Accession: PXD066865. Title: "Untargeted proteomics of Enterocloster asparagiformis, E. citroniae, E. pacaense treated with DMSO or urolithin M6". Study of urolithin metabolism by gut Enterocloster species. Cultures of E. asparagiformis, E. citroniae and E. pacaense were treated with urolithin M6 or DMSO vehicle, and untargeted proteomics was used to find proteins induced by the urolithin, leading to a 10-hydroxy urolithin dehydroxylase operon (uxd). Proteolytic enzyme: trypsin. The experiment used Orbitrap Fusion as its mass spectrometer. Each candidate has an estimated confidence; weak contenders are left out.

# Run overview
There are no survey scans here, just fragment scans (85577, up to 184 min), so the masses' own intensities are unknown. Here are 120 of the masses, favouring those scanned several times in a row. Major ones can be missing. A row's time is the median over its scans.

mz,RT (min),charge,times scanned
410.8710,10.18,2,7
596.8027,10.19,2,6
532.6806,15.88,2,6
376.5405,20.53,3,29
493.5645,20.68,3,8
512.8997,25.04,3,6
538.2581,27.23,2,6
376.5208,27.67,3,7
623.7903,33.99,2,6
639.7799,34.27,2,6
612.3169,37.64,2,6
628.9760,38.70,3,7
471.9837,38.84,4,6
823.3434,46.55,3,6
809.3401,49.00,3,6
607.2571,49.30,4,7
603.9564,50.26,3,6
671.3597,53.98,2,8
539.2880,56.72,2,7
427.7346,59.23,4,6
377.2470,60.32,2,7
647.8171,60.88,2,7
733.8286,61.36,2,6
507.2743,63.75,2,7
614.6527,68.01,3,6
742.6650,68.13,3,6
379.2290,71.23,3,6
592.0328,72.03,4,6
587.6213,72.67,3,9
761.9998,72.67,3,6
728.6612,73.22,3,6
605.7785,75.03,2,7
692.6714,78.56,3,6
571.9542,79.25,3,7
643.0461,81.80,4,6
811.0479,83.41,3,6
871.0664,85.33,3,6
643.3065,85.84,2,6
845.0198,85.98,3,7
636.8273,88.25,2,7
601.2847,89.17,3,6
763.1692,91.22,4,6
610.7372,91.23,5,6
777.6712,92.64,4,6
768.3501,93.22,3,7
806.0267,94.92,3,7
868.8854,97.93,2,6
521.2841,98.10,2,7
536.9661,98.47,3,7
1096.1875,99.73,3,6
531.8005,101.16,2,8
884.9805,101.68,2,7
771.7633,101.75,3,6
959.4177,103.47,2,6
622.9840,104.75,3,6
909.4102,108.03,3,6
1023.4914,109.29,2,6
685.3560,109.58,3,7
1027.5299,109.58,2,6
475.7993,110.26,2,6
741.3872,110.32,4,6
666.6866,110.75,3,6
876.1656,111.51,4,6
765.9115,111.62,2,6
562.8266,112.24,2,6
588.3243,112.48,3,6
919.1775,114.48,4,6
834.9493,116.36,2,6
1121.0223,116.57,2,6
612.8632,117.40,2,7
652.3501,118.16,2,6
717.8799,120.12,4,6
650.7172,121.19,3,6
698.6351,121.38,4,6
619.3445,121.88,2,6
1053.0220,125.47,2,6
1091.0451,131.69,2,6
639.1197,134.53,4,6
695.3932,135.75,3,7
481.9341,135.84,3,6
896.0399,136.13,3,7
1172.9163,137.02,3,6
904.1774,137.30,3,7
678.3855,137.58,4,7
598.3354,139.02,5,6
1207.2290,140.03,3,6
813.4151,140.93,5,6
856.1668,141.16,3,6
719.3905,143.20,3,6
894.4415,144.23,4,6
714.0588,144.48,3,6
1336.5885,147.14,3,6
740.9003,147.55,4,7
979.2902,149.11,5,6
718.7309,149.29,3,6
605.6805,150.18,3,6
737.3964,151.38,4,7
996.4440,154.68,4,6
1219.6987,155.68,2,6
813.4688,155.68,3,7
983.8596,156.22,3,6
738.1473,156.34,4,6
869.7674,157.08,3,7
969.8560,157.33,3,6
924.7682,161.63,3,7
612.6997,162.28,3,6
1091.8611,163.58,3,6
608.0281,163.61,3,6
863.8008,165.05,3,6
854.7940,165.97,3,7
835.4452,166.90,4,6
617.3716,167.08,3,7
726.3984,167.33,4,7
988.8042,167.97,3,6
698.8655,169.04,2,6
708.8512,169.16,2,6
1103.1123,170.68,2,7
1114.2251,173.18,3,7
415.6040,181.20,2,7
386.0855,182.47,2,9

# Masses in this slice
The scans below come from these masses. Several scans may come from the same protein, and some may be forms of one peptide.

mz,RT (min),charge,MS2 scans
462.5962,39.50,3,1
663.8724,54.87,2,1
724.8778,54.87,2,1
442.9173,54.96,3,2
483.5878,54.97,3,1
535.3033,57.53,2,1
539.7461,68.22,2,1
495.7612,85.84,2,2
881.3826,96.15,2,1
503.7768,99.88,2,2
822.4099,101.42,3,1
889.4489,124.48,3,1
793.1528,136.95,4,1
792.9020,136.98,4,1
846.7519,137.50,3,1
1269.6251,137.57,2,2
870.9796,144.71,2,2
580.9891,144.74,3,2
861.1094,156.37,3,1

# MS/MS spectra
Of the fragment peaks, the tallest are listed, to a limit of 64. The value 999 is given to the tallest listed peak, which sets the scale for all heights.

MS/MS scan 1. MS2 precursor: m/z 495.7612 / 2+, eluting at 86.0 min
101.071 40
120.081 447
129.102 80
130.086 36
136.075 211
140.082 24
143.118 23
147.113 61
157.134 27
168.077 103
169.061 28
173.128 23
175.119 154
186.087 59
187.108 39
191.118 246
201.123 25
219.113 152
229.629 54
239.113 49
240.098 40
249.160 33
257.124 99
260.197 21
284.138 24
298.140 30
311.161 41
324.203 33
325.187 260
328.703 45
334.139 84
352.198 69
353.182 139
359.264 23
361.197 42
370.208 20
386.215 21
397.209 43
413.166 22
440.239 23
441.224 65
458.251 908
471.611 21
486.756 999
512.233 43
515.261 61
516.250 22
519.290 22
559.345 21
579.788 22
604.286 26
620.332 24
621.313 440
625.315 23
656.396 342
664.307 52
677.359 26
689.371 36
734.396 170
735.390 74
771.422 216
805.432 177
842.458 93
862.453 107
Ions assigned: a1+ at 101.07; immonium Y at 136.08; b2-H2O+ at 168.08; b2-NH3+ at 169.06; y1+ at 175.12; b2+ at 186.09; b3-H2O+ at 239.11; b3-NH3+ at 240.10; b3+ at 257.12; int. PW at 284.14; y4++ at 311.16; b4-H2O+ at 352.20; b4-NH3+ at 353.18; y2+ at 361.20; b4+ at 370.21; y3-H2O+ at 440.24; y3-NH3+ at 441.22; y3+ at 458.25; p-H2O++ at 486.76; b5-H2O+ at 515.26; y4-NH3+ at 604.29; y4+ at 621.31; y5+ at 734.40; y6+ at 805.43; y7+ at 862.45
Proposed sequence: QGALYPWR (99%)
From: Glycosyl hydrolase family 65 central catalytic domain protein (CLOSTASPAR_01595, C0CX74, [Clostridium] asparagiforme)

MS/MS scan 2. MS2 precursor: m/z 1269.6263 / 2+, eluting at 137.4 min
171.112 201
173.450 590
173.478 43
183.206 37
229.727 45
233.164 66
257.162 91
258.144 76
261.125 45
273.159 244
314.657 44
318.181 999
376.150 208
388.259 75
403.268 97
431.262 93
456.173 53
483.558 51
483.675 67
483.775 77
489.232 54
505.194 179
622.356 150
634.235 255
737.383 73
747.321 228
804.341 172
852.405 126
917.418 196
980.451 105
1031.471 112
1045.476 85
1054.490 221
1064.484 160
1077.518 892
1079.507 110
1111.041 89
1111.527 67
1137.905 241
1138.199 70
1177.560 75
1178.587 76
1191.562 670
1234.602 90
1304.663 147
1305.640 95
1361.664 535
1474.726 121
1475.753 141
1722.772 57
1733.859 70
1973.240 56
Ions assigned: b2+ at 171.11; y2-H2O+ at 257.16; y2-NH3+ at 258.14; b3+ at 318.18; int. PYD at 376.15; y3+ at 388.26; a4+ at 403.27; b4+ at 431.26; int. PQDD at 456.17; int. LPYD at 489.23; int. PYDE at 505.19; y5+ at 622.36; int. PYDEE at 634.24; y6+ at 737.38; int. PYDEEL at 747.32; y7+ at 852.41; y8+ at 980.45; y18-H2O++ at 1045.48; y18++ at 1054.49; b9+ at 1064.48; y9+ at 1077.52; y19++ at 1111.04; b10+ at 1177.56; y10+ at 1191.56; b11+ at 1234.60; y11+ at 1304.66; y12+ at 1361.66; y13+ at 1474.73
Proposed sequence: AVFLPYDEELGINPQDDSFLQK (99%)
From: Glycosyl hydrolase family 65 central catalytic domain protein (CLOSTASPAR_01595, C0CX74, [Clostridium] asparagiforme)

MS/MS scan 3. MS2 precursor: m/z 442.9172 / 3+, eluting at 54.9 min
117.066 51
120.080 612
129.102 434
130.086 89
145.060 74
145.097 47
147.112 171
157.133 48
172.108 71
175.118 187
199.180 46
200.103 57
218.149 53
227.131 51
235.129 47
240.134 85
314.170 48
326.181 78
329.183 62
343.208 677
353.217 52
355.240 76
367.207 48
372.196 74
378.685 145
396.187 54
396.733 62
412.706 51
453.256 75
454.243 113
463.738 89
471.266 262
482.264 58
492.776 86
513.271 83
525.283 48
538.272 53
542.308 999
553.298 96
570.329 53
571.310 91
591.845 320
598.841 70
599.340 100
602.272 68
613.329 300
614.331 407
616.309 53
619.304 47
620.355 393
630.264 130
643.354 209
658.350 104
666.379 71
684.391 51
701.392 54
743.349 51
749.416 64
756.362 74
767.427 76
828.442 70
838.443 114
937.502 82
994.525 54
Ions assigned: y3++ at 172.11; y1+ at 175.12; b2-H2O+ at 240.13; int. LEA at 314.17; y3-NH3+ at 326.18; y3+ at 343.21; b3-H2O+ at 353.22; y4-H2O+ at 453.26; y4-NH3+ at 454.24; y4+ at 471.27; b4-H2O+ at 482.26; b9++ at 492.78; y5-NH3+ at 525.28; y5+ at 542.31; b5-H2O+ at 553.30; b5+ at 571.31; y11++ at 599.34; y6+ at 643.35; b6-H2O+ at 666.38; b6+ at 684.39; b7-H2O+ at 767.43
Proposed sequence: EKLEALTAQPAR (99%)
From: Glycosyl hydrolase family 65 central catalytic domain protein (CLOSTASPAR_01595, C0CX74, [Clostridium] asparagiforme)

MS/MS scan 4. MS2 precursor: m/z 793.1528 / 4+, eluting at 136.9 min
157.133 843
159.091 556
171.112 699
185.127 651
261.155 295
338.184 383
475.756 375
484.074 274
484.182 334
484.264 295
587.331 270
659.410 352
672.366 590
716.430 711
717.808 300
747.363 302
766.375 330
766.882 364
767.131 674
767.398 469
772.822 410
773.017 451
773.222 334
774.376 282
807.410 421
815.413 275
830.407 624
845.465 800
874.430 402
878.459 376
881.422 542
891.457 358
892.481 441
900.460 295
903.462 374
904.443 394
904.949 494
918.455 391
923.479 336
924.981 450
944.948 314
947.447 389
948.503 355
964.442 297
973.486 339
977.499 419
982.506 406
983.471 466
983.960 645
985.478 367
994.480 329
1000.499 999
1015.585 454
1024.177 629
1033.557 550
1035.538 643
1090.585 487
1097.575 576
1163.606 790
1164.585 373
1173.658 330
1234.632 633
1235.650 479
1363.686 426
Ions assigned: immonium W at 159.09; b2+ at 171.11; y6+ at 672.37; b15-NH3++ at 830.41; y16-H2O++ at 881.42; b16++ at 903.46; y8+ at 948.50; b9+ at 977.50; y18++ at 983.47; b18-H2O++ at 994.48; y9+ at 1035.54; b10+ at 1090.59; y11+ at 1163.61; y12+ at 1234.63; y13+ at 1363.69
Proposed sequence: VAGEEIQHILIGETWEEAGASYILSHTSK via the M+1 peak (90%)
From: Glycosyl hydrolase family 65 central catalytic domain protein (CLOSTASPAR_01595, C0CX74, [Clostridium] asparagiforme)

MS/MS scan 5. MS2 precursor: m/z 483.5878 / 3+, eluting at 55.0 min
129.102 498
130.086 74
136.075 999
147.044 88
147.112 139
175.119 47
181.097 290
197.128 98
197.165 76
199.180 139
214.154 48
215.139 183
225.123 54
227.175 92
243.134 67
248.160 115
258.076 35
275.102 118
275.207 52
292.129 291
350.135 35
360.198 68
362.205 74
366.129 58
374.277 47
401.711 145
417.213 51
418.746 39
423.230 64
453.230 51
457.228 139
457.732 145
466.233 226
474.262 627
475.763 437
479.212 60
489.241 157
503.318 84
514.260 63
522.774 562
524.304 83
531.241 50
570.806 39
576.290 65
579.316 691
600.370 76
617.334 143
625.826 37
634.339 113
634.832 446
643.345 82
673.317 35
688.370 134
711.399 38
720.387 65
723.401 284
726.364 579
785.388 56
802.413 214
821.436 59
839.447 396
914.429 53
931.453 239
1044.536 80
Ions assigned: immonium Y at 136.08; y1+ at 175.12; int. IL-CO at 199.18; int. LE-CO at 215.14; int. LE-H2O at 225.12; int. IL at 227.18; int. LE at 243.13; b2-NH3+ at 275.10; b2+ at 292.13; y3+ at 360.20; y7++ at 401.71; y8-H2O++ at 457.23; y8-H2O++ M+1 at 457.73; y8++ at 466.23; y4+ at 489.24; y9-NH3++ at 514.26; y9++ at 522.77; y10-NH3++ at 570.81; y10++ at 579.32; y5+ at 617.33; y11-H2O++ at 634.34; y11-NH3++ at 634.83; y11++ at 643.35; y6+ at 688.37; y7-NH3+ at 785.39; y7+ at 802.41; y8-NH3+ at 914.43; y8+ at 931.45; y9+ at 1044.54
Proposed sequence: YQILENAKENAR (99%)
From: Glycosyl hydrolase family 65 central catalytic domain protein (CLOSTASPAR_01595, C0CX74, [Clostridium] asparagiforme)

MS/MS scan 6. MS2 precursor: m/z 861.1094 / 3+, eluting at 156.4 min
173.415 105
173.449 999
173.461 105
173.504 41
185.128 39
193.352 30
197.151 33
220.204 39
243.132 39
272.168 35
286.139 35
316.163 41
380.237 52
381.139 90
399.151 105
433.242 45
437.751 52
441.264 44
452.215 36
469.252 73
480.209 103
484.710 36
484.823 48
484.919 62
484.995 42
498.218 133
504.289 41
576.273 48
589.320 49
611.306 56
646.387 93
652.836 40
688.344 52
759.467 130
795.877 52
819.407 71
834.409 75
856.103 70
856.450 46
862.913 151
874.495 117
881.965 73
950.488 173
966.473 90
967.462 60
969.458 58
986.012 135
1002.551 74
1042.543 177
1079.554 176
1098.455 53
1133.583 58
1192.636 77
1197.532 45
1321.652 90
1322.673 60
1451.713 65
Ions assigned: int. LA at 185.13; int. LE at 243.13; y6++ at 380.24; b4-H2O+ at 381.14; b4+ at 399.15; y7++ at 437.75; int. LAHF at 469.25; b5-H2O+ at 480.21; b5+ at 498.22; b6+ at 611.31; y5+ at 646.39; b12-NH3++ at 652.84; y6+ at 759.47; b8+ at 819.41; y7+ at 874.50; y14++ at 881.97; y15++ at 950.49; b9+ at 966.47; y16++ at 986.01; y8+ at 1002.55; y17++ at 1042.54; b10+ at 1079.55; b11+ at 1192.64; b12+ at 1321.65
Proposed sequence: (pyro)-QADTVLAHFILEEEQDLETIRK (99%)
From: Glycosyl hydrolase family 65 central catalytic domain protein (CLOSTASPAR_01595, C0CX74, [Clostridium] asparagiforme)

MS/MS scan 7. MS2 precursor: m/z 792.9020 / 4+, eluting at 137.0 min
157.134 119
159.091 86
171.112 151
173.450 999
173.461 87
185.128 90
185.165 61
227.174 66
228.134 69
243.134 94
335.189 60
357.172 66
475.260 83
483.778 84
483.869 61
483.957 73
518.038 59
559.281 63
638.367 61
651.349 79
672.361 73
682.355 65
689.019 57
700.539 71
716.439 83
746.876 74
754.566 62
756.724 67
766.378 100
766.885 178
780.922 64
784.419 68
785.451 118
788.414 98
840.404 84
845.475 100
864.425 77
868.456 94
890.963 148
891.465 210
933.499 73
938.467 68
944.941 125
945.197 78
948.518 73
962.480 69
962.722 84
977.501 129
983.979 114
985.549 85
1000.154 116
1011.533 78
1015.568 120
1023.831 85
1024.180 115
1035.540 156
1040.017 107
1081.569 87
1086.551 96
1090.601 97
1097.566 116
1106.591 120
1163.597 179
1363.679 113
Ions assigned: immonium W at 159.09; b2+ at 171.11; b3+ at 228.13; y3+ at 335.19; b4+ at 357.17; y5+ at 559.28; y6+ at 672.36; y13++ at 682.36; y14++ at 746.88; y7+ at 785.45; p-H2O++++ at 788.41; b8+ at 864.43; y8+ at 948.52; b9+ at 977.50; y27+++ at 1000.15; y28+++ at 1023.83; y9+ at 1035.54; y19++ at 1040.02; b10+ at 1090.60; y10+ at 1106.59; y11+ at 1163.60; y13+ at 1363.68
Proposed sequence: VAGEEIQHILIGETWEEAGASYILSHTSK (99%)
From: Glycosyl hydrolase family 65 central catalytic domain protein (CLOSTASPAR_01595, C0CX74, [Clostridium] asparagiforme)

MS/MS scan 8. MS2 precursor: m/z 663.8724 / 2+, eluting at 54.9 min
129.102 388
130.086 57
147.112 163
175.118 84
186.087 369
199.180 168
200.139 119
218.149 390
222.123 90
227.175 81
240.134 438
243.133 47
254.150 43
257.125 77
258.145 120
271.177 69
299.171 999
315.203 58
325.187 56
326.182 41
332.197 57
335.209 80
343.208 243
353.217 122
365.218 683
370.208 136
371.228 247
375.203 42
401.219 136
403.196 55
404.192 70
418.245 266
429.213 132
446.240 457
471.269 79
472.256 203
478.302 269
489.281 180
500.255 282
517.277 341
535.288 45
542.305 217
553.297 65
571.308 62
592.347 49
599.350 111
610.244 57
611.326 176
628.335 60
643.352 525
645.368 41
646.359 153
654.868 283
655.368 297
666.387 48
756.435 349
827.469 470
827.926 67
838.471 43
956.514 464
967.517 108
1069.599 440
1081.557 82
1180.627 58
Same neutral mass as scan 3, at another charge and at about the same time. Recurring here: that scan's b5+, y1+, y3+, y4+, y5+, y6+ and y11++.
Ions assigned: y1+ at 175.12; b2-H2O+ at 240.13; int. LE at 243.13; b2+ at 258.15; y3-NH3+ at 326.18; y3+ at 343.21; b3-H2O+ at 353.22; y7-NH3++ at 370.21; b3+ at 371.23; y4+ at 471.27; y5+ at 542.31; b5-H2O+ at 553.30; b5+ at 571.31; y11++ at 599.35; y6+ at 643.35; p-H2O++ at 654.87; p-H2O++ M+1 at 655.37; b6-H2O+ at 666.39; y7+ at 756.44; y8+ at 827.47; b8-H2O+ at 838.47; y9+ at 956.51; b9-NH3+ at 967.52; y10+ at 1069.60
Proposed sequence: EKLEALTAQPAR (99%)
From: Glycosyl hydrolase family 65 central catalytic domain protein (CLOSTASPAR_01595, C0CX74, [Clostridium] asparagiforme)

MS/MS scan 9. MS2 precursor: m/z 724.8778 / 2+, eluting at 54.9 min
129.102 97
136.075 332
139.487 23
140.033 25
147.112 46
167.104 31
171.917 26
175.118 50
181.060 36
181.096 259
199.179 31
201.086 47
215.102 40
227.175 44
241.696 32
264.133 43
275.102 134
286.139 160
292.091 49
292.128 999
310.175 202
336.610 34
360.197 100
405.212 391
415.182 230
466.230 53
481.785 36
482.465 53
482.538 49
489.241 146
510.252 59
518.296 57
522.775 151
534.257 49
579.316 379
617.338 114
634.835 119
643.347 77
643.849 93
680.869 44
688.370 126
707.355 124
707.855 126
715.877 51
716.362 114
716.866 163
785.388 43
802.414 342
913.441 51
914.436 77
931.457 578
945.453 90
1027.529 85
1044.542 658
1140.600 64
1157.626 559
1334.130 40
The same neutral mass as scan 5, at another charge and at about the same time. The peaks in common include scan 5's y6+, y7+, y8+, y8++, y9+, y9++, y10++ and y11++.
Ions assigned: immonium Y at 136.08; y1+ at 175.12; int. IL-CO at 199.18; int. IL at 227.18; a2+ at 264.13; b2-NH3+ at 275.10; b2+ at 292.13; y3+ at 360.20; b3+ at 405.21; y8++ at 466.23; y4+ at 489.24; b4+ at 518.30; y9++ at 522.78; y10++ at 579.32; y5+ at 617.34; y11-NH3++ at 634.84; y11++ at 643.35; y11++ M+1 at 643.85; y6+ at 688.37; p-H2O++ at 715.88; p-NH3++ at 716.36; p-NH3++ M+1 at 716.87; y7-NH3+ at 785.39; y7+ at 802.41; y8-H2O+ at 913.44; y8-NH3+ at 914.44; y8+ at 931.46; y9+ at 1044.54; y10-NH3+ at 1140.60; y10+ at 1157.63
Proposed sequence: YQILENAKENAR (99%)
From: Glycosyl hydrolase family 65 central catalytic domain protein (CLOSTASPAR_01595, C0CX74, [Clostridium] asparagiforme)

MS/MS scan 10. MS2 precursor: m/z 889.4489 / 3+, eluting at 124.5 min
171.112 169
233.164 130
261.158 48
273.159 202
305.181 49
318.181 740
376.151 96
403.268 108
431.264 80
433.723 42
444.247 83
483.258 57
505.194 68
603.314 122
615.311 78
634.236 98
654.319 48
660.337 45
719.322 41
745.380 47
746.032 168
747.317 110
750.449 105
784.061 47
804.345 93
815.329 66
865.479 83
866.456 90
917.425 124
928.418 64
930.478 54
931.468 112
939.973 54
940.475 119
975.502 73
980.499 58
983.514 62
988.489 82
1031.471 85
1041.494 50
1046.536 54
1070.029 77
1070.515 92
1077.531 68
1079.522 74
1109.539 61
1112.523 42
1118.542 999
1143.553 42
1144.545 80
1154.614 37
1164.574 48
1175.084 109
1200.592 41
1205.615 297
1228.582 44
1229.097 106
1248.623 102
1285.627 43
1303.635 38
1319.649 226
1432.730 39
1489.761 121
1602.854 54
Relative to scan 2, the neutral mass is about 128.09 Da heavier. Shared peaks include scan 2's b2+, b3+ and b4+. Shifted by that mass: scan 2's y5+ to 750.45 (y6+ here), y6+ to 865.48 (y7+ here), y7+ to 980.50 (y8+ here), y9+ to 1205.62 (y10+ here), y10+ to 1319.65 (y11+ here).
Ions assigned: b2+ at 171.11; int. FL-CO at 233.16; int. FL at 261.16; b3+ at 318.18; int. PYD at 376.15; y3+ at 403.27; b4+ at 431.26; int. PYDE at 505.19; y10++ at 603.31; int. PYDEE at 634.24; y11++ at 660.34; y13++ at 745.38; int. PYDEEL at 747.32; y6+ at 750.45; y7+ at 865.48; y15++ at 866.46; b8-H2O+ at 917.43; y8+ at 980.50; y17++ at 988.49; y18++ at 1070.03; y19-H2O++ at 1109.54; y19++ at 1118.54; y20++ at 1175.08; y10+ at 1205.62; y21++ at 1248.62; y11+ at 1319.65; y12+ at 1432.73; y13+ at 1489.76; y14+ at 1602.85
Proposed sequence: AVFLPYDEELGINPQDDSFLQKK (99%)
From: Glycosyl hydrolase family 65 central catalytic domain protein (CLOSTASPAR_01595, C0CX74, [Clostridium] asparagiforme)

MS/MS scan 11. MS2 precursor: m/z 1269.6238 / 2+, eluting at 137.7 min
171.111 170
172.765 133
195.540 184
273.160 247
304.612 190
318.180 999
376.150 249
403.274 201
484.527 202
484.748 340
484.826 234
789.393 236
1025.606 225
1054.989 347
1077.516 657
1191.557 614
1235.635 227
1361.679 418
The same precursor as scan 2 and at about the same time. Recurring here: that scan's b2+, b3+, y9+ and y10+.
Ions assigned: b2+ at 171.11; b3+ at 318.18; int. PYD at 376.15; y9+ at 1077.52; y10+ at 1191.56
Proposed sequence: AVFLPYDEELGINPQDDSFLQK (60%)
From: Glycosyl hydrolase family 65 central catalytic domain protein (CLOSTASPAR_01595, C0CX74, [Clostridium] asparagiforme), if the peptide is right

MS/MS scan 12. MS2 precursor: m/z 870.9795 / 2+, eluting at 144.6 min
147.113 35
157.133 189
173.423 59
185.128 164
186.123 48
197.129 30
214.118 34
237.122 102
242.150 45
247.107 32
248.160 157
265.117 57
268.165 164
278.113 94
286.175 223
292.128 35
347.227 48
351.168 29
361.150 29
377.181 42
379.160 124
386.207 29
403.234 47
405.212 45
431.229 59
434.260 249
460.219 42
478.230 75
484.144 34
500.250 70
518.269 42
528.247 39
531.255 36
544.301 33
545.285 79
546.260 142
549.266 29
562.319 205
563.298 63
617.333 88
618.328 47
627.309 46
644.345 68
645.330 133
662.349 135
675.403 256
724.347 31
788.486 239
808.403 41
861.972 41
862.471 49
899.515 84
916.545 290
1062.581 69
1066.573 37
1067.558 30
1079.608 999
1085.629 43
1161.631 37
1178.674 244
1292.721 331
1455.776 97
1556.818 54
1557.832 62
Ions assigned: y1+ at 147.11; a2+ at 157.13; b2+ at 185.13; int. NV-CO at 186.12; int. NV at 214.12; int. TY-CO at 237.12; int. QL at 242.15; int. TY-H2O at 247.11; y2+ at 248.16; int. TY at 265.12; b3-H2O+ at 268.17; int. YN at 278.11; b3+ at 286.18; int. YQ at 292.13; y3+ at 347.23; int. TYN-H2O at 361.15; int. YNV at 377.18; int. TYN at 379.16; int. YQL at 405.21; b4-H2O+ at 431.23; y4+ at 434.26; int. TYNV at 478.23; b5-NH3+ at 546.26; y5+ at 562.32; b6-H2O+ at 644.35; b6+ at 662.35; y6+ at 675.40; y7+ at 788.49; p-H2O++ at 861.97; p-NH3++ at 862.47; y8-NH3+ at 899.52; y8+ at 916.55; y9-NH3+ at 1062.58; y9+ at 1079.61; b10-H2O+ at 1161.63; y10+ at 1178.67; y11+ at 1292.72; y12+ at 1455.78; y13+ at 1556.82; y13+ M+1 at 1557.83
Proposed sequence: ALTYNVYQLLQSVTK (99%)
From: Glycosyl hydrolase family 65 central catalytic domain protein (CLOSTASPAR_01595, C0CX74, [Clostridium] asparagiforme)

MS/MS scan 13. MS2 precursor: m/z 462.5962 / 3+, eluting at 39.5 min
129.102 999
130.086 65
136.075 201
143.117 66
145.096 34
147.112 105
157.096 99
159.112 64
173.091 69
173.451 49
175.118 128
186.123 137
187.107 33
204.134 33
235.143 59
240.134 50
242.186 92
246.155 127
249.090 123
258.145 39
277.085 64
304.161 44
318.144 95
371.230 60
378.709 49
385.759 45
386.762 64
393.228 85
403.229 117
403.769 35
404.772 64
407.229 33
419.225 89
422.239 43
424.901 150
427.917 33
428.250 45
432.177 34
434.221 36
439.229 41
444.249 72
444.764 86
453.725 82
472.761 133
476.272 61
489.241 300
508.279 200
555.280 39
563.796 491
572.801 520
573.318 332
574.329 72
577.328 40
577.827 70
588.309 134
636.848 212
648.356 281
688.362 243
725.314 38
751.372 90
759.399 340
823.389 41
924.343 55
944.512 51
Ions assigned: y1+ at 175.12; b2+ at 242.19; y2+ at 304.16; b3+ at 371.23; y3+ at 403.23; b8++ at 407.23; y12+++ at 424.90; y8++ at 444.25; y9++ at 472.76; y10++ at 508.28; y11-H2O++ at 563.80; y11++ at 572.80; y12++ at 636.85; y6+ at 688.36; y7+ at 759.40; y9+ at 944.51
Proposed sequence: LKEAGKADGLVER (99%)
From: Glycosyl hydrolase family 65 central catalytic domain protein (CLOSTASPAR_01595, C0CX74, [Clostridium] asparagiforme)

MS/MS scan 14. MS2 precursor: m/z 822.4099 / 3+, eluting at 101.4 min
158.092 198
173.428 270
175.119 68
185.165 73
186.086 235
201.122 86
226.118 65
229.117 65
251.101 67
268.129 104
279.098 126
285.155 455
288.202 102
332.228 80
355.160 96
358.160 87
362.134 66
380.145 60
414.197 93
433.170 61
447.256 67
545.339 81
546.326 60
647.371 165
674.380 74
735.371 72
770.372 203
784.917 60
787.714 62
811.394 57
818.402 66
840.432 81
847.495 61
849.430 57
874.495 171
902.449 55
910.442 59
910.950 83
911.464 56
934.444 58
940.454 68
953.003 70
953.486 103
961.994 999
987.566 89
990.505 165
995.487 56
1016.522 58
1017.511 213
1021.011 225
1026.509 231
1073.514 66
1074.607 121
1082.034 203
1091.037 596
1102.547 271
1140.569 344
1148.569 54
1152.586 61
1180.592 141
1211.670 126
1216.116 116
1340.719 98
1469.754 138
Ions assigned: a2+ at 158.09; y1+ at 175.12; b2+ at 186.09; int. SL at 201.12; int. VE at 229.12; b3-NH3+ at 268.13; b3+ at 285.16; int. PEQ at 355.16; int. VEE at 358.16; b4+ at 414.20; y5+ at 545.34; y6+ at 674.38; y13++ at 735.37; y14++ at 784.92; y15-NH3++ at 840.43; y8+ at 874.50; y17-NH3++ at 953.49; y17++ at 961.99; y9+ at 987.57; y18-H2O++ at 1017.51; y18++ at 1026.51; y10+ at 1074.61; y19-H2O++ at 1082.03; y19++ at 1091.04; y20++ at 1140.57; y11+ at 1211.67; y12+ at 1340.72; y13+ at 1469.75
Proposed sequence: NAVEEPEQVEEHSLSLETGLVR (99%)
From: Glycosyl hydrolase family 65 central catalytic domain protein (CLOSTASPAR_01595, C0CX74, [Clostridium] asparagiforme)
Likely also present: YDTAQGGYAGVYGQGLHTVEAGEDSITVDGKK (4+, m/z 822.39): b2+ at 279.10; y3+ at 332.23; b3+ at 380.15; y4+ at 447.26; y5+ at 546.33; y6+ at 647.37; y11+ at 1148.57

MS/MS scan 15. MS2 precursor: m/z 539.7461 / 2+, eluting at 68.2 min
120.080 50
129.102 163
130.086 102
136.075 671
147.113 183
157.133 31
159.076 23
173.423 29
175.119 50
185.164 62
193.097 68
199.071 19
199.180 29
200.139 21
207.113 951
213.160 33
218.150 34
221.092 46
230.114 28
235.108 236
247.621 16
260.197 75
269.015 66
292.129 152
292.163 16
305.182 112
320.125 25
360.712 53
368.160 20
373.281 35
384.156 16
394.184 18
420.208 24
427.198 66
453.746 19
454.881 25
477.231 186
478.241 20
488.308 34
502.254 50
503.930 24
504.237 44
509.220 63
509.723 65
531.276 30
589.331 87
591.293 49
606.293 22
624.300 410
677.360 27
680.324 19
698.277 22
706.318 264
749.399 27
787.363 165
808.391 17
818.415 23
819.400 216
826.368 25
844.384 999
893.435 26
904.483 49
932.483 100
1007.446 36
Ions assigned: immonium F at 120.08; y1-H2O+ at 129.10; y1-NH3+ at 130.09; immonium Y at 136.08; y1+ at 147.11; int. SA at 159.08; int. YG-CO at 193.10; y2-H2O+ at 200.14; a2+ at 207.11; y2+ at 218.15; int. YG at 221.09; y5-H2O++ at 230.11; b2+ at 235.11; b3+ at 292.13; y3+ at 305.18; int. FGD at 320.13; int. GYF at 368.16; int. YGY at 384.16; y7++ at 394.18; y4+ at 420.21; y5+ at 477.23; y6-H2O+ at 606.29; y6+ at 624.30; y7+ at 787.36; y8-H2O+ at 826.37; y8+ at 844.38; y9+ at 1007.45
Proposed sequence: AYGYFGDSAK (99%)
From: Glycosyl hydrolase family 65 central catalytic domain protein (CLOSTASPAR_01595, C0CX74, [Clostridium] asparagiforme)
Likely also present: RGYVDDIIK (2+, m/z 539.80): y2+ at 260.20; y3+ at 373.28; y4+ at 488.31; b5+ at 591.29; b6+ at 706.32; b7+ at 819.40; b8+ at 932.48

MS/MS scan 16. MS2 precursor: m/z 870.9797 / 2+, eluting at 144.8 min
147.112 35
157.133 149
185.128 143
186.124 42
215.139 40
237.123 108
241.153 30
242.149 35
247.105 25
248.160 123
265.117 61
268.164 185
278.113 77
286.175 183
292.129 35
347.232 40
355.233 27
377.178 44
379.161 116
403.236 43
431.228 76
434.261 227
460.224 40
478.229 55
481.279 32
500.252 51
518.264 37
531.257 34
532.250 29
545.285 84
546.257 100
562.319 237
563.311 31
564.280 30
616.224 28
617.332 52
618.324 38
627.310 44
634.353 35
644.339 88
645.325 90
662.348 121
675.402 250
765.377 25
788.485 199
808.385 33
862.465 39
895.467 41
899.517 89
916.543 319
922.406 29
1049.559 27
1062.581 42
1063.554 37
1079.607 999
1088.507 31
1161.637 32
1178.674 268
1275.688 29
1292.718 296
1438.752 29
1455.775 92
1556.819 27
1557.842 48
Same precursor as scan 12 and at about the same time. Shared peaks include scan 12's y6+, y7+, y8+, y9+, y10+, y11+, y12+ and y13+.
Ions assigned: y1+ at 147.11; a2+ at 157.13; b2+ at 185.13; int. LT at 215.14; int. TY-CO at 237.12; int. QL at 242.15; int. TY-H2O at 247.11; y2+ at 248.16; int. TY at 265.12; b3-H2O+ at 268.16; int. YN at 278.11; b3+ at 286.18; int. YQ at 292.13; y3+ at 347.23; int. QLL at 355.23; int. YNV at 377.18; int. TYN at 379.16; b4-H2O+ at 431.23; y4+ at 434.26; int. TYNV at 478.23; y5-NH3+ at 545.29; b5-NH3+ at 546.26; y5+ at 562.32; a6+ at 634.35; b6-H2O+ at 644.34; b6-NH3+ at 645.33; b6+ at 662.35; y6+ at 675.40; y7+ at 788.49; b7-NH3+ at 808.39; p-NH3++ at 862.47; y8-NH3+ at 899.52; y8+ at 916.54; y9-NH3+ at 1062.58; y9+ at 1079.61; b10-H2O+ at 1161.64; y10+ at 1178.67; y11-NH3+ at 1275.69; y11+ at 1292.72; y12-NH3+ at 1438.75; y12+ at 1455.78; y13+ at 1556.82
Proposed sequence: ALTYNVYQLLQSVTK (99%)
From: Glycosyl hydrolase family 65 central catalytic domain protein (CLOSTASPAR_01595, C0CX74, [Clostridium] asparagiforme)

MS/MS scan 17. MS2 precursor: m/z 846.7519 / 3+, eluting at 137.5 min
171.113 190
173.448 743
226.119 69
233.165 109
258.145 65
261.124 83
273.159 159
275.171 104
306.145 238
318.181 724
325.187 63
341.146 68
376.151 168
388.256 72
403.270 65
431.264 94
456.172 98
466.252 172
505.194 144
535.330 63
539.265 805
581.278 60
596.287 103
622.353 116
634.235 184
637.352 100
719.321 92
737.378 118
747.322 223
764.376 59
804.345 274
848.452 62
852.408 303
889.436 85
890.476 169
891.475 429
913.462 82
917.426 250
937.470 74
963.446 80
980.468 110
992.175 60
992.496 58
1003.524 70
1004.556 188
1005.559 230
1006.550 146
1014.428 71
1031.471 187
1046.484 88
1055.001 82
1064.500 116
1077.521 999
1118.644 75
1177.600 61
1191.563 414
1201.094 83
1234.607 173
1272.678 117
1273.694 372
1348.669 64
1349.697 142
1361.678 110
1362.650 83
Same neutral mass as scan 2, at another charge and at about the same time. Recurring here: scan 2's y3+, y5+, y6+, y7+, y8+, y9+, y10+ and y12+.
Ions assigned: b2+ at 171.11; int. PQ at 226.12; y2-NH3+ at 258.15; int. PY at 261.12; y2+ at 275.17; b3+ at 318.18; int. INP at 325.19; int. PQD at 341.15; int. PYD at 376.15; y3+ at 388.26; a4+ at 403.27; b4+ at 431.26; int. PQDD at 456.17; int. PYDE at 505.19; y4+ at 535.33; y9++ at 539.27; y10++ at 596.29; y5+ at 622.35; int. PYDEE at 634.24; y6+ at 737.38; int. PYDEEL at 747.32; y7+ at 852.41; y8-NH3+ at 963.45; y8+ at 980.47; b9-H2O+ at 1046.48; b9+ at 1064.50; y9+ at 1077.52; y10+ at 1191.56; b11+ at 1234.61; y12+ at 1361.68
Proposed sequence: AVFLPYDEELGINPQDDSFLQK (99%)
From: Glycosyl hydrolase family 65 central catalytic domain protein (CLOSTASPAR_01595, C0CX74, [Clostridium] asparagiforme)

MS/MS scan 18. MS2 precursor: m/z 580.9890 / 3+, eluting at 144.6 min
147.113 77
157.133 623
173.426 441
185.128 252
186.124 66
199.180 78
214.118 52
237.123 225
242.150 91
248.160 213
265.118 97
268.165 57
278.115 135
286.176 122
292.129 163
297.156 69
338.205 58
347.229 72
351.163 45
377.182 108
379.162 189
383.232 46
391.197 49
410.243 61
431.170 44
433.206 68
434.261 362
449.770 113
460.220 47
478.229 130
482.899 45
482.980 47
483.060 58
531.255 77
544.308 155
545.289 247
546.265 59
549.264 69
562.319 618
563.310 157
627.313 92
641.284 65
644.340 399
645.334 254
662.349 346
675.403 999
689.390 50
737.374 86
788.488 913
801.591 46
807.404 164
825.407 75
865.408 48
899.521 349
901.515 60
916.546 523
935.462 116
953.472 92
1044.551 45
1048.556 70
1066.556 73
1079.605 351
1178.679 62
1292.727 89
Same neutral mass as scan 16, in a different charge state and at about the same time. The peaks in common include that scan's y4+, y5+, y6+, y7+, y8+, y9+, y10+ and y11+.
Ions assigned: y1+ at 147.11; a2+ at 157.13; b2+ at 185.13; int. NV-CO at 186.12; int. NV at 214.12; int. TY-CO at 237.12; int. QL at 242.15; y2+ at 248.16; int. TY at 265.12; b3-H2O+ at 268.17; int. YN at 278.12; b3+ at 286.18; int. YQ at 292.13; y6++ at 338.21; y3+ at 347.23; int. YNV at 377.18; int. TYN at 379.16; int. VYQ at 391.20; y4+ at 434.26; y8-H2O++ at 449.77; int. TYNV at 478.23; y5-H2O+ at 544.31; y5-NH3+ at 545.29; y5+ at 562.32; b6-H2O+ at 644.34; b6+ at 662.35; y6+ at 675.40; y7+ at 788.49; b7-H2O+ at 807.40; b7+ at 825.41; y8-NH3+ at 899.52; y8+ at 916.55; b8-H2O+ at 935.46; b8+ at 953.47; b9+ at 1066.56; y9+ at 1079.61; y10+ at 1178.68; y11+ at 1292.73
Proposed sequence: ALTYNVYQLLQSVTK (99%)
From: Glycosyl hydrolase family 65 central catalytic domain protein (CLOSTASPAR_01595, C0CX74, [Clostridium] asparagiforme)

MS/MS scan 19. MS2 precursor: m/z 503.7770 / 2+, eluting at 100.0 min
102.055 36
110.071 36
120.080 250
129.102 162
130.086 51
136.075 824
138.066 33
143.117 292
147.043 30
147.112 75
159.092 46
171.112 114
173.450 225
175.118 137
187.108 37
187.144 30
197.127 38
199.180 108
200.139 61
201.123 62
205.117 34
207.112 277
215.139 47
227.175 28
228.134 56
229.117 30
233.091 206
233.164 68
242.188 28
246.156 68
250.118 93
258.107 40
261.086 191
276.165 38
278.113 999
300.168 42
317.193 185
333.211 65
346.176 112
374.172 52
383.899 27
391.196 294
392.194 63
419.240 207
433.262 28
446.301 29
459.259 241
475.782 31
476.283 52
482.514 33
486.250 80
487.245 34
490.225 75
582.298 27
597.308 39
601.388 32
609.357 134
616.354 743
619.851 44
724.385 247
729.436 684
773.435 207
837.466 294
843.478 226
Ions assigned: immonium Y at 136.08; immonium W at 159.09; y1+ at 175.12; int. LI-CO at 199.18; int. NL-CO at 200.14; int. LI at 227.18; int. NL at 228.13; y2+ at 246.16; a2+ at 250.12; b2-NH3+ at 261.09; b2+ at 278.11; y3-NH3+ at 300.17; y3+ at 317.19; b3-NH3+ at 374.17; b3+ at 391.20; y5+ at 616.35; y6+ at 729.44; y7+ at 843.48
Proposed sequence: YNLIWAAR (99%)
From: Glycosyl hydrolase family 65 central catalytic domain protein (CLOSTASPAR_01595, C0CX74, [Clostridium] asparagiforme)

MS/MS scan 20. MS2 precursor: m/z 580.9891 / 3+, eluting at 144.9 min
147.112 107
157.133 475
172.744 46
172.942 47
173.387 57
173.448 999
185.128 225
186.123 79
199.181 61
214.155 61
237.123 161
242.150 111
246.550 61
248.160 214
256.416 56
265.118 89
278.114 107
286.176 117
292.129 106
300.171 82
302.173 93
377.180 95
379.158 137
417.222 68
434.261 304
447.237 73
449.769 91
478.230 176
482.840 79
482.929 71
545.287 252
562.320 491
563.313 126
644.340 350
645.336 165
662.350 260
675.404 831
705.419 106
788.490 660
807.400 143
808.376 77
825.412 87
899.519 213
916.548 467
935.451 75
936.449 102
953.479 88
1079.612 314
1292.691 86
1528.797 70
The same precursor as scan 18 and at about the same time. Shared peaks include that scan's y1+, y2+, y4+, y5+, y6+, y7+, y8+ and y9+.
Ions assigned: y1+ at 147.11; a2+ at 157.13; b2+ at 185.13; int. QL-CO at 214.16; int. TY-CO at 237.12; int. QL at 242.15; y2+ at 248.16; int. TY at 265.12; int. YN at 278.11; b3+ at 286.18; int. YQ at 292.13; int. YNV at 377.18; int. TYN at 379.16; y4+ at 434.26; y8-H2O++ at 449.77; int. TYNV at 478.23; y5-NH3+ at 545.29; y5+ at 562.32; b6-H2O+ at 644.34; b6+ at 662.35; y6+ at 675.40; y7+ at 788.49; b7-H2O+ at 807.40; b7+ at 825.41; y8-NH3+ at 899.52; y8+ at 916.55; b8-H2O+ at 935.45; b8-NH3+ at 936.45; b8+ at 953.48; y9+ at 1079.61
Proposed sequence: ALTYNVYQLLQSVTK (99%)
From: Glycosyl hydrolase family 65 central catalytic domain protein (CLOSTASPAR_01595, C0CX74, [Clostridium] asparagiforme)

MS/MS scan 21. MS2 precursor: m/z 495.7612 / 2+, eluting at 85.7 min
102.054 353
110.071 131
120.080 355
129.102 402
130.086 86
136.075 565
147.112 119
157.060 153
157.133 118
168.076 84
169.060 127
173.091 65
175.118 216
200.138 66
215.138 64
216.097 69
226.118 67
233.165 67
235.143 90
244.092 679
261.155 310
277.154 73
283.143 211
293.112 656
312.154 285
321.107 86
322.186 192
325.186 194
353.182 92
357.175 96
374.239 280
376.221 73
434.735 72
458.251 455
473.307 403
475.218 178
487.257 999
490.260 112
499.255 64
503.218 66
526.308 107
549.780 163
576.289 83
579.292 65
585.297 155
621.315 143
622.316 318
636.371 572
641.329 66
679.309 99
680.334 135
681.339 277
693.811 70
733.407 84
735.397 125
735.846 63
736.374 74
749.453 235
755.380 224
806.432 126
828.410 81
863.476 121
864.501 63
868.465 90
The same precursor as scan 1 and at about the same time. Shared peaks include that scan's y1+, y3+ and y4+.
Ions assigned: immonium Y at 136.08; b2-H2O+ at 168.08; b2-NH3+ at 169.06; y1+ at 175.12; b4-NH3+ at 353.18; y3+ at 458.25; p-NH3++ at 487.26; y4+ at 621.32
Proposed sequence: QGALYPWR (90%)
From: Glycosyl hydrolase family 65 central catalytic domain protein (CLOSTASPAR_01595, C0CX74, [Clostridium] asparagiforme)

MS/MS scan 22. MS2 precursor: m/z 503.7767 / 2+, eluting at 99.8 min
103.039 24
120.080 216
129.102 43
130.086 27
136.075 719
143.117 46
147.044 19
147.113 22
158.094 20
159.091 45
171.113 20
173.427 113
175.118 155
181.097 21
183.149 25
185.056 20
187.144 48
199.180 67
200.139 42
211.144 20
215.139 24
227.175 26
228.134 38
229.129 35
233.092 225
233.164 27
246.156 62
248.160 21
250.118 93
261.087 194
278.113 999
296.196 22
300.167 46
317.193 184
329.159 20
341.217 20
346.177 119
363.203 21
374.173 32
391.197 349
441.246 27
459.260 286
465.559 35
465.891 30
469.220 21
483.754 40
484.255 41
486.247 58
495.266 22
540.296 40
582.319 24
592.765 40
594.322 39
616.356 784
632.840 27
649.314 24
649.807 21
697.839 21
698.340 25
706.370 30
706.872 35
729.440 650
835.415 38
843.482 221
Same precursor as scan 19 and at about the same time. The peaks in common include scan 19's b2+, b3+, y1+, y2+, y3+, y5+, y6+ and y7+.
Ions assigned: immonium Y at 136.08; y1-NH3+ at 158.09; immonium W at 159.09; y1+ at 175.12; int. LI-CO at 199.18; int. NL-CO at 200.14; int. LI at 227.18; int. NL at 228.13; y2-NH3+ at 229.13; y2+ at 246.16; a2+ at 250.12; b2-NH3+ at 261.09; b2+ at 278.11; y3-NH3+ at 300.17; y3+ at 317.19; int. WAA at 329.16; int. NLI at 341.22; a3+ at 363.20; b3-NH3+ at 374.17; b3+ at 391.20; y4-NH3+ at 486.25; p-NH3++ at 495.27; y5+ at 616.36; y6+ at 729.44; y7+ at 843.48
Proposed sequence: YNLIWAAR (99%)
From: Glycosyl hydrolase family 65 central catalytic domain protein (CLOSTASPAR_01595, C0CX74, [Clostridium] asparagiforme)

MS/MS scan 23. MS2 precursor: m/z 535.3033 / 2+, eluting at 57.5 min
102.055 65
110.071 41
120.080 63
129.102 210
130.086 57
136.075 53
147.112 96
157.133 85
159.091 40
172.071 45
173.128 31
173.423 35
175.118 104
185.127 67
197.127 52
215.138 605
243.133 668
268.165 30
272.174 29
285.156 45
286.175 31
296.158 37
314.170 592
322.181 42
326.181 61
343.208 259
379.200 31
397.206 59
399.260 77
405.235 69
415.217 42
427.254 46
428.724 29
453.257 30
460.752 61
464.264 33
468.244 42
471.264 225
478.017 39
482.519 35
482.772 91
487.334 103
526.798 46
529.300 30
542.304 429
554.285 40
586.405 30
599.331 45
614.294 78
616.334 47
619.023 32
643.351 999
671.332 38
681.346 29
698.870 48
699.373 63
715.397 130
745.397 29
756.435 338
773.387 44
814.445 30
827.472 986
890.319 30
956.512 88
Compared with scan 3, the neutral mass is about 257.14 Da lighter. Shared peaks include that scan's y1+, y3+, y4+, y5+ and y6+. Moved by the same mass: scan 3's b5+ to 314.17 (b3+ here), b6+ to 427.25 (b4+ here).
Ions assigned: immonium E at 102.06; int. AL-CO at 157.13; y1+ at 175.12; int. AL at 185.13; a2+ at 215.14; b2+ at 243.13; a3+ at 286.18; b3-H2O+ at 296.16; b3+ at 314.17; y6++ at 322.18; y3-NH3+ at 326.18; y3+ at 343.21; a4+ at 399.26; y8-H2O++ at 405.24; int. EALT at 415.22; b4+ at 427.25; y4-H2O+ at 453.26; y4+ at 471.26; y5+ at 542.30; y6+ at 643.35; y7+ at 756.44; y8+ at 827.47; y9+ at 956.51
Proposed sequence: LEALTAQPAR (99%)
From: Glycosyl hydrolase family 65 central catalytic domain protein (CLOSTASPAR_01595, C0CX74, [Clostridium] asparagiforme)

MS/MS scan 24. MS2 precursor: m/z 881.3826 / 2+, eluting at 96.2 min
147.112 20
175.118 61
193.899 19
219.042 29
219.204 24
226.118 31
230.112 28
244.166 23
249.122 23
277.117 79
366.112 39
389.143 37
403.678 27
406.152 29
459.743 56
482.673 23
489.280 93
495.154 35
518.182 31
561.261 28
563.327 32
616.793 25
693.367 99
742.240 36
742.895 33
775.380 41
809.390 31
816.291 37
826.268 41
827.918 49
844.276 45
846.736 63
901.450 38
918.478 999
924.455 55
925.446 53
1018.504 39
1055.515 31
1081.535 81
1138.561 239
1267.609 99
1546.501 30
Ions assigned: y1+ at 175.12; b2+ at 219.04; int. PQ at 226.12; int. FE-CO at 249.12; int. FE at 277.12; b3+ at 366.11; y8++ at 459.74; y4+ at 489.28; b4+ at 495.15; y6+ at 693.37; a7+ at 816.29; b7-H2O+ at 826.27; b7+ at 844.28; y8-NH3+ at 901.45; y8+ at 918.48; y9+ at 1081.54; y10+ at 1138.56; y11+ at 1267.61
Proposed sequence: GC[+58.0055]FEEGYPQGFSQVR (90%)
From: Glycosyl hydrolase family 65 central catalytic domain protein (CLOSTASPAR_01595, C0CX74, [Clostridium] asparagiforme)

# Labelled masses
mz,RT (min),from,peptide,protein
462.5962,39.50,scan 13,LKEAGKADGLVER,Glycosyl hydrolase family 65 central catalytic domain protein (C0CX74)
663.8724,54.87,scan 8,EKLEALTAQPAR,Glycosyl hydrolase family 65 central catalytic domain protein (C0CX74)
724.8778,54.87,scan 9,YQILENAKENAR,Glycosyl hydrolase family 65 central catalytic domain protein (C0CX74)
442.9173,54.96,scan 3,EKLEALTAQPAR,Glycosyl hydrolase family 65 central catalytic domain protein (C0CX74)
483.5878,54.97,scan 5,YQILENAKENAR,Glycosyl hydrolase family 65 central catalytic domain protein (C0CX74)
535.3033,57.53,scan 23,LEALTAQPAR,Glycosyl hydrolase family 65 central catalytic domain protein (C0CX74)
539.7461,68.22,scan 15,AYGYFGDSAK,Glycosyl hydrolase family 65 central catalytic domain protein (C0CX74)
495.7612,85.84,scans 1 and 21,QGALYPWR,Glycosyl hydrolase family 65 central catalytic domain protein (C0CX74)
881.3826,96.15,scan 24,GC[+58.0055]FEEGYPQGFSQVR,Glycosyl hydrolase family 65 central catalytic domain protein (C0CX74)
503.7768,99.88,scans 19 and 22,YNLIWAAR,Glycosyl hydrolase family 65 central catalytic domain protein (C0CX74)
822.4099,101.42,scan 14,NAVEEPEQVEEHSLSLETGLVR,Glycosyl hydrolase family 65 central catalytic domain protein (C0CX74)
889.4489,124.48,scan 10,AVFLPYDEELGINPQDDSFLQKK,Glycosyl hydrolase family 65 central catalytic domain protein (C0CX74)
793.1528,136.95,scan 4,VAGEEIQHILIGETWEEAGASYILSHTSK via the M+1 peak,Glycosyl hydrolase family 65 central catalytic domain protein (C0CX74)
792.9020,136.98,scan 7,VAGEEIQHILIGETWEEAGASYILSHTSK,Glycosyl hydrolase family 65 central catalytic domain protein (C0CX74)
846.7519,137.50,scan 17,AVFLPYDEELGINPQDDSFLQK,Glycosyl hydrolase family 65 central catalytic domain protein (C0CX74)
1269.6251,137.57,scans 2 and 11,AVFLPYDEELGINPQDDSFLQK,Glycosyl hydrolase family 65 central catalytic domain protein (C0CX74)
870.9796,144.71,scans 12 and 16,ALTYNVYQLLQSVTK,Glycosyl hydrolase family 65 central catalytic domain protein (C0CX74)
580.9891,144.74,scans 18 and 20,ALTYNVYQLLQSVTK,Glycosyl hydrolase family 65 central catalytic domain protein (C0CX74)
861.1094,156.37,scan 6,(pyro)-QADTVLAHFILEEEQDLETIRK,Glycosyl hydrolase family 65 central catalytic domain protein (C0CX74)

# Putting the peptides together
- Scans 1, 2, 3, 4, 5, 6, 7, 8, 9, 10, 12, 13, 14, 15, 16, 17, 18, 19, 20, 21, 22, 23 and 24: 14 peptides of Glycosyl hydrolase family 65 central catalytic domain protein (CLOSTASPAR_01595, C0CX74, [Clostridium] asparagiforme). These scans cover residues 44-58, 192-220, 231-252, 288-299, 329-343, 391-402, 408-415, 509-516, 521-533, 550-572, 603-624 and 657-666 of its 769 residues. Scan 11 may belong here too.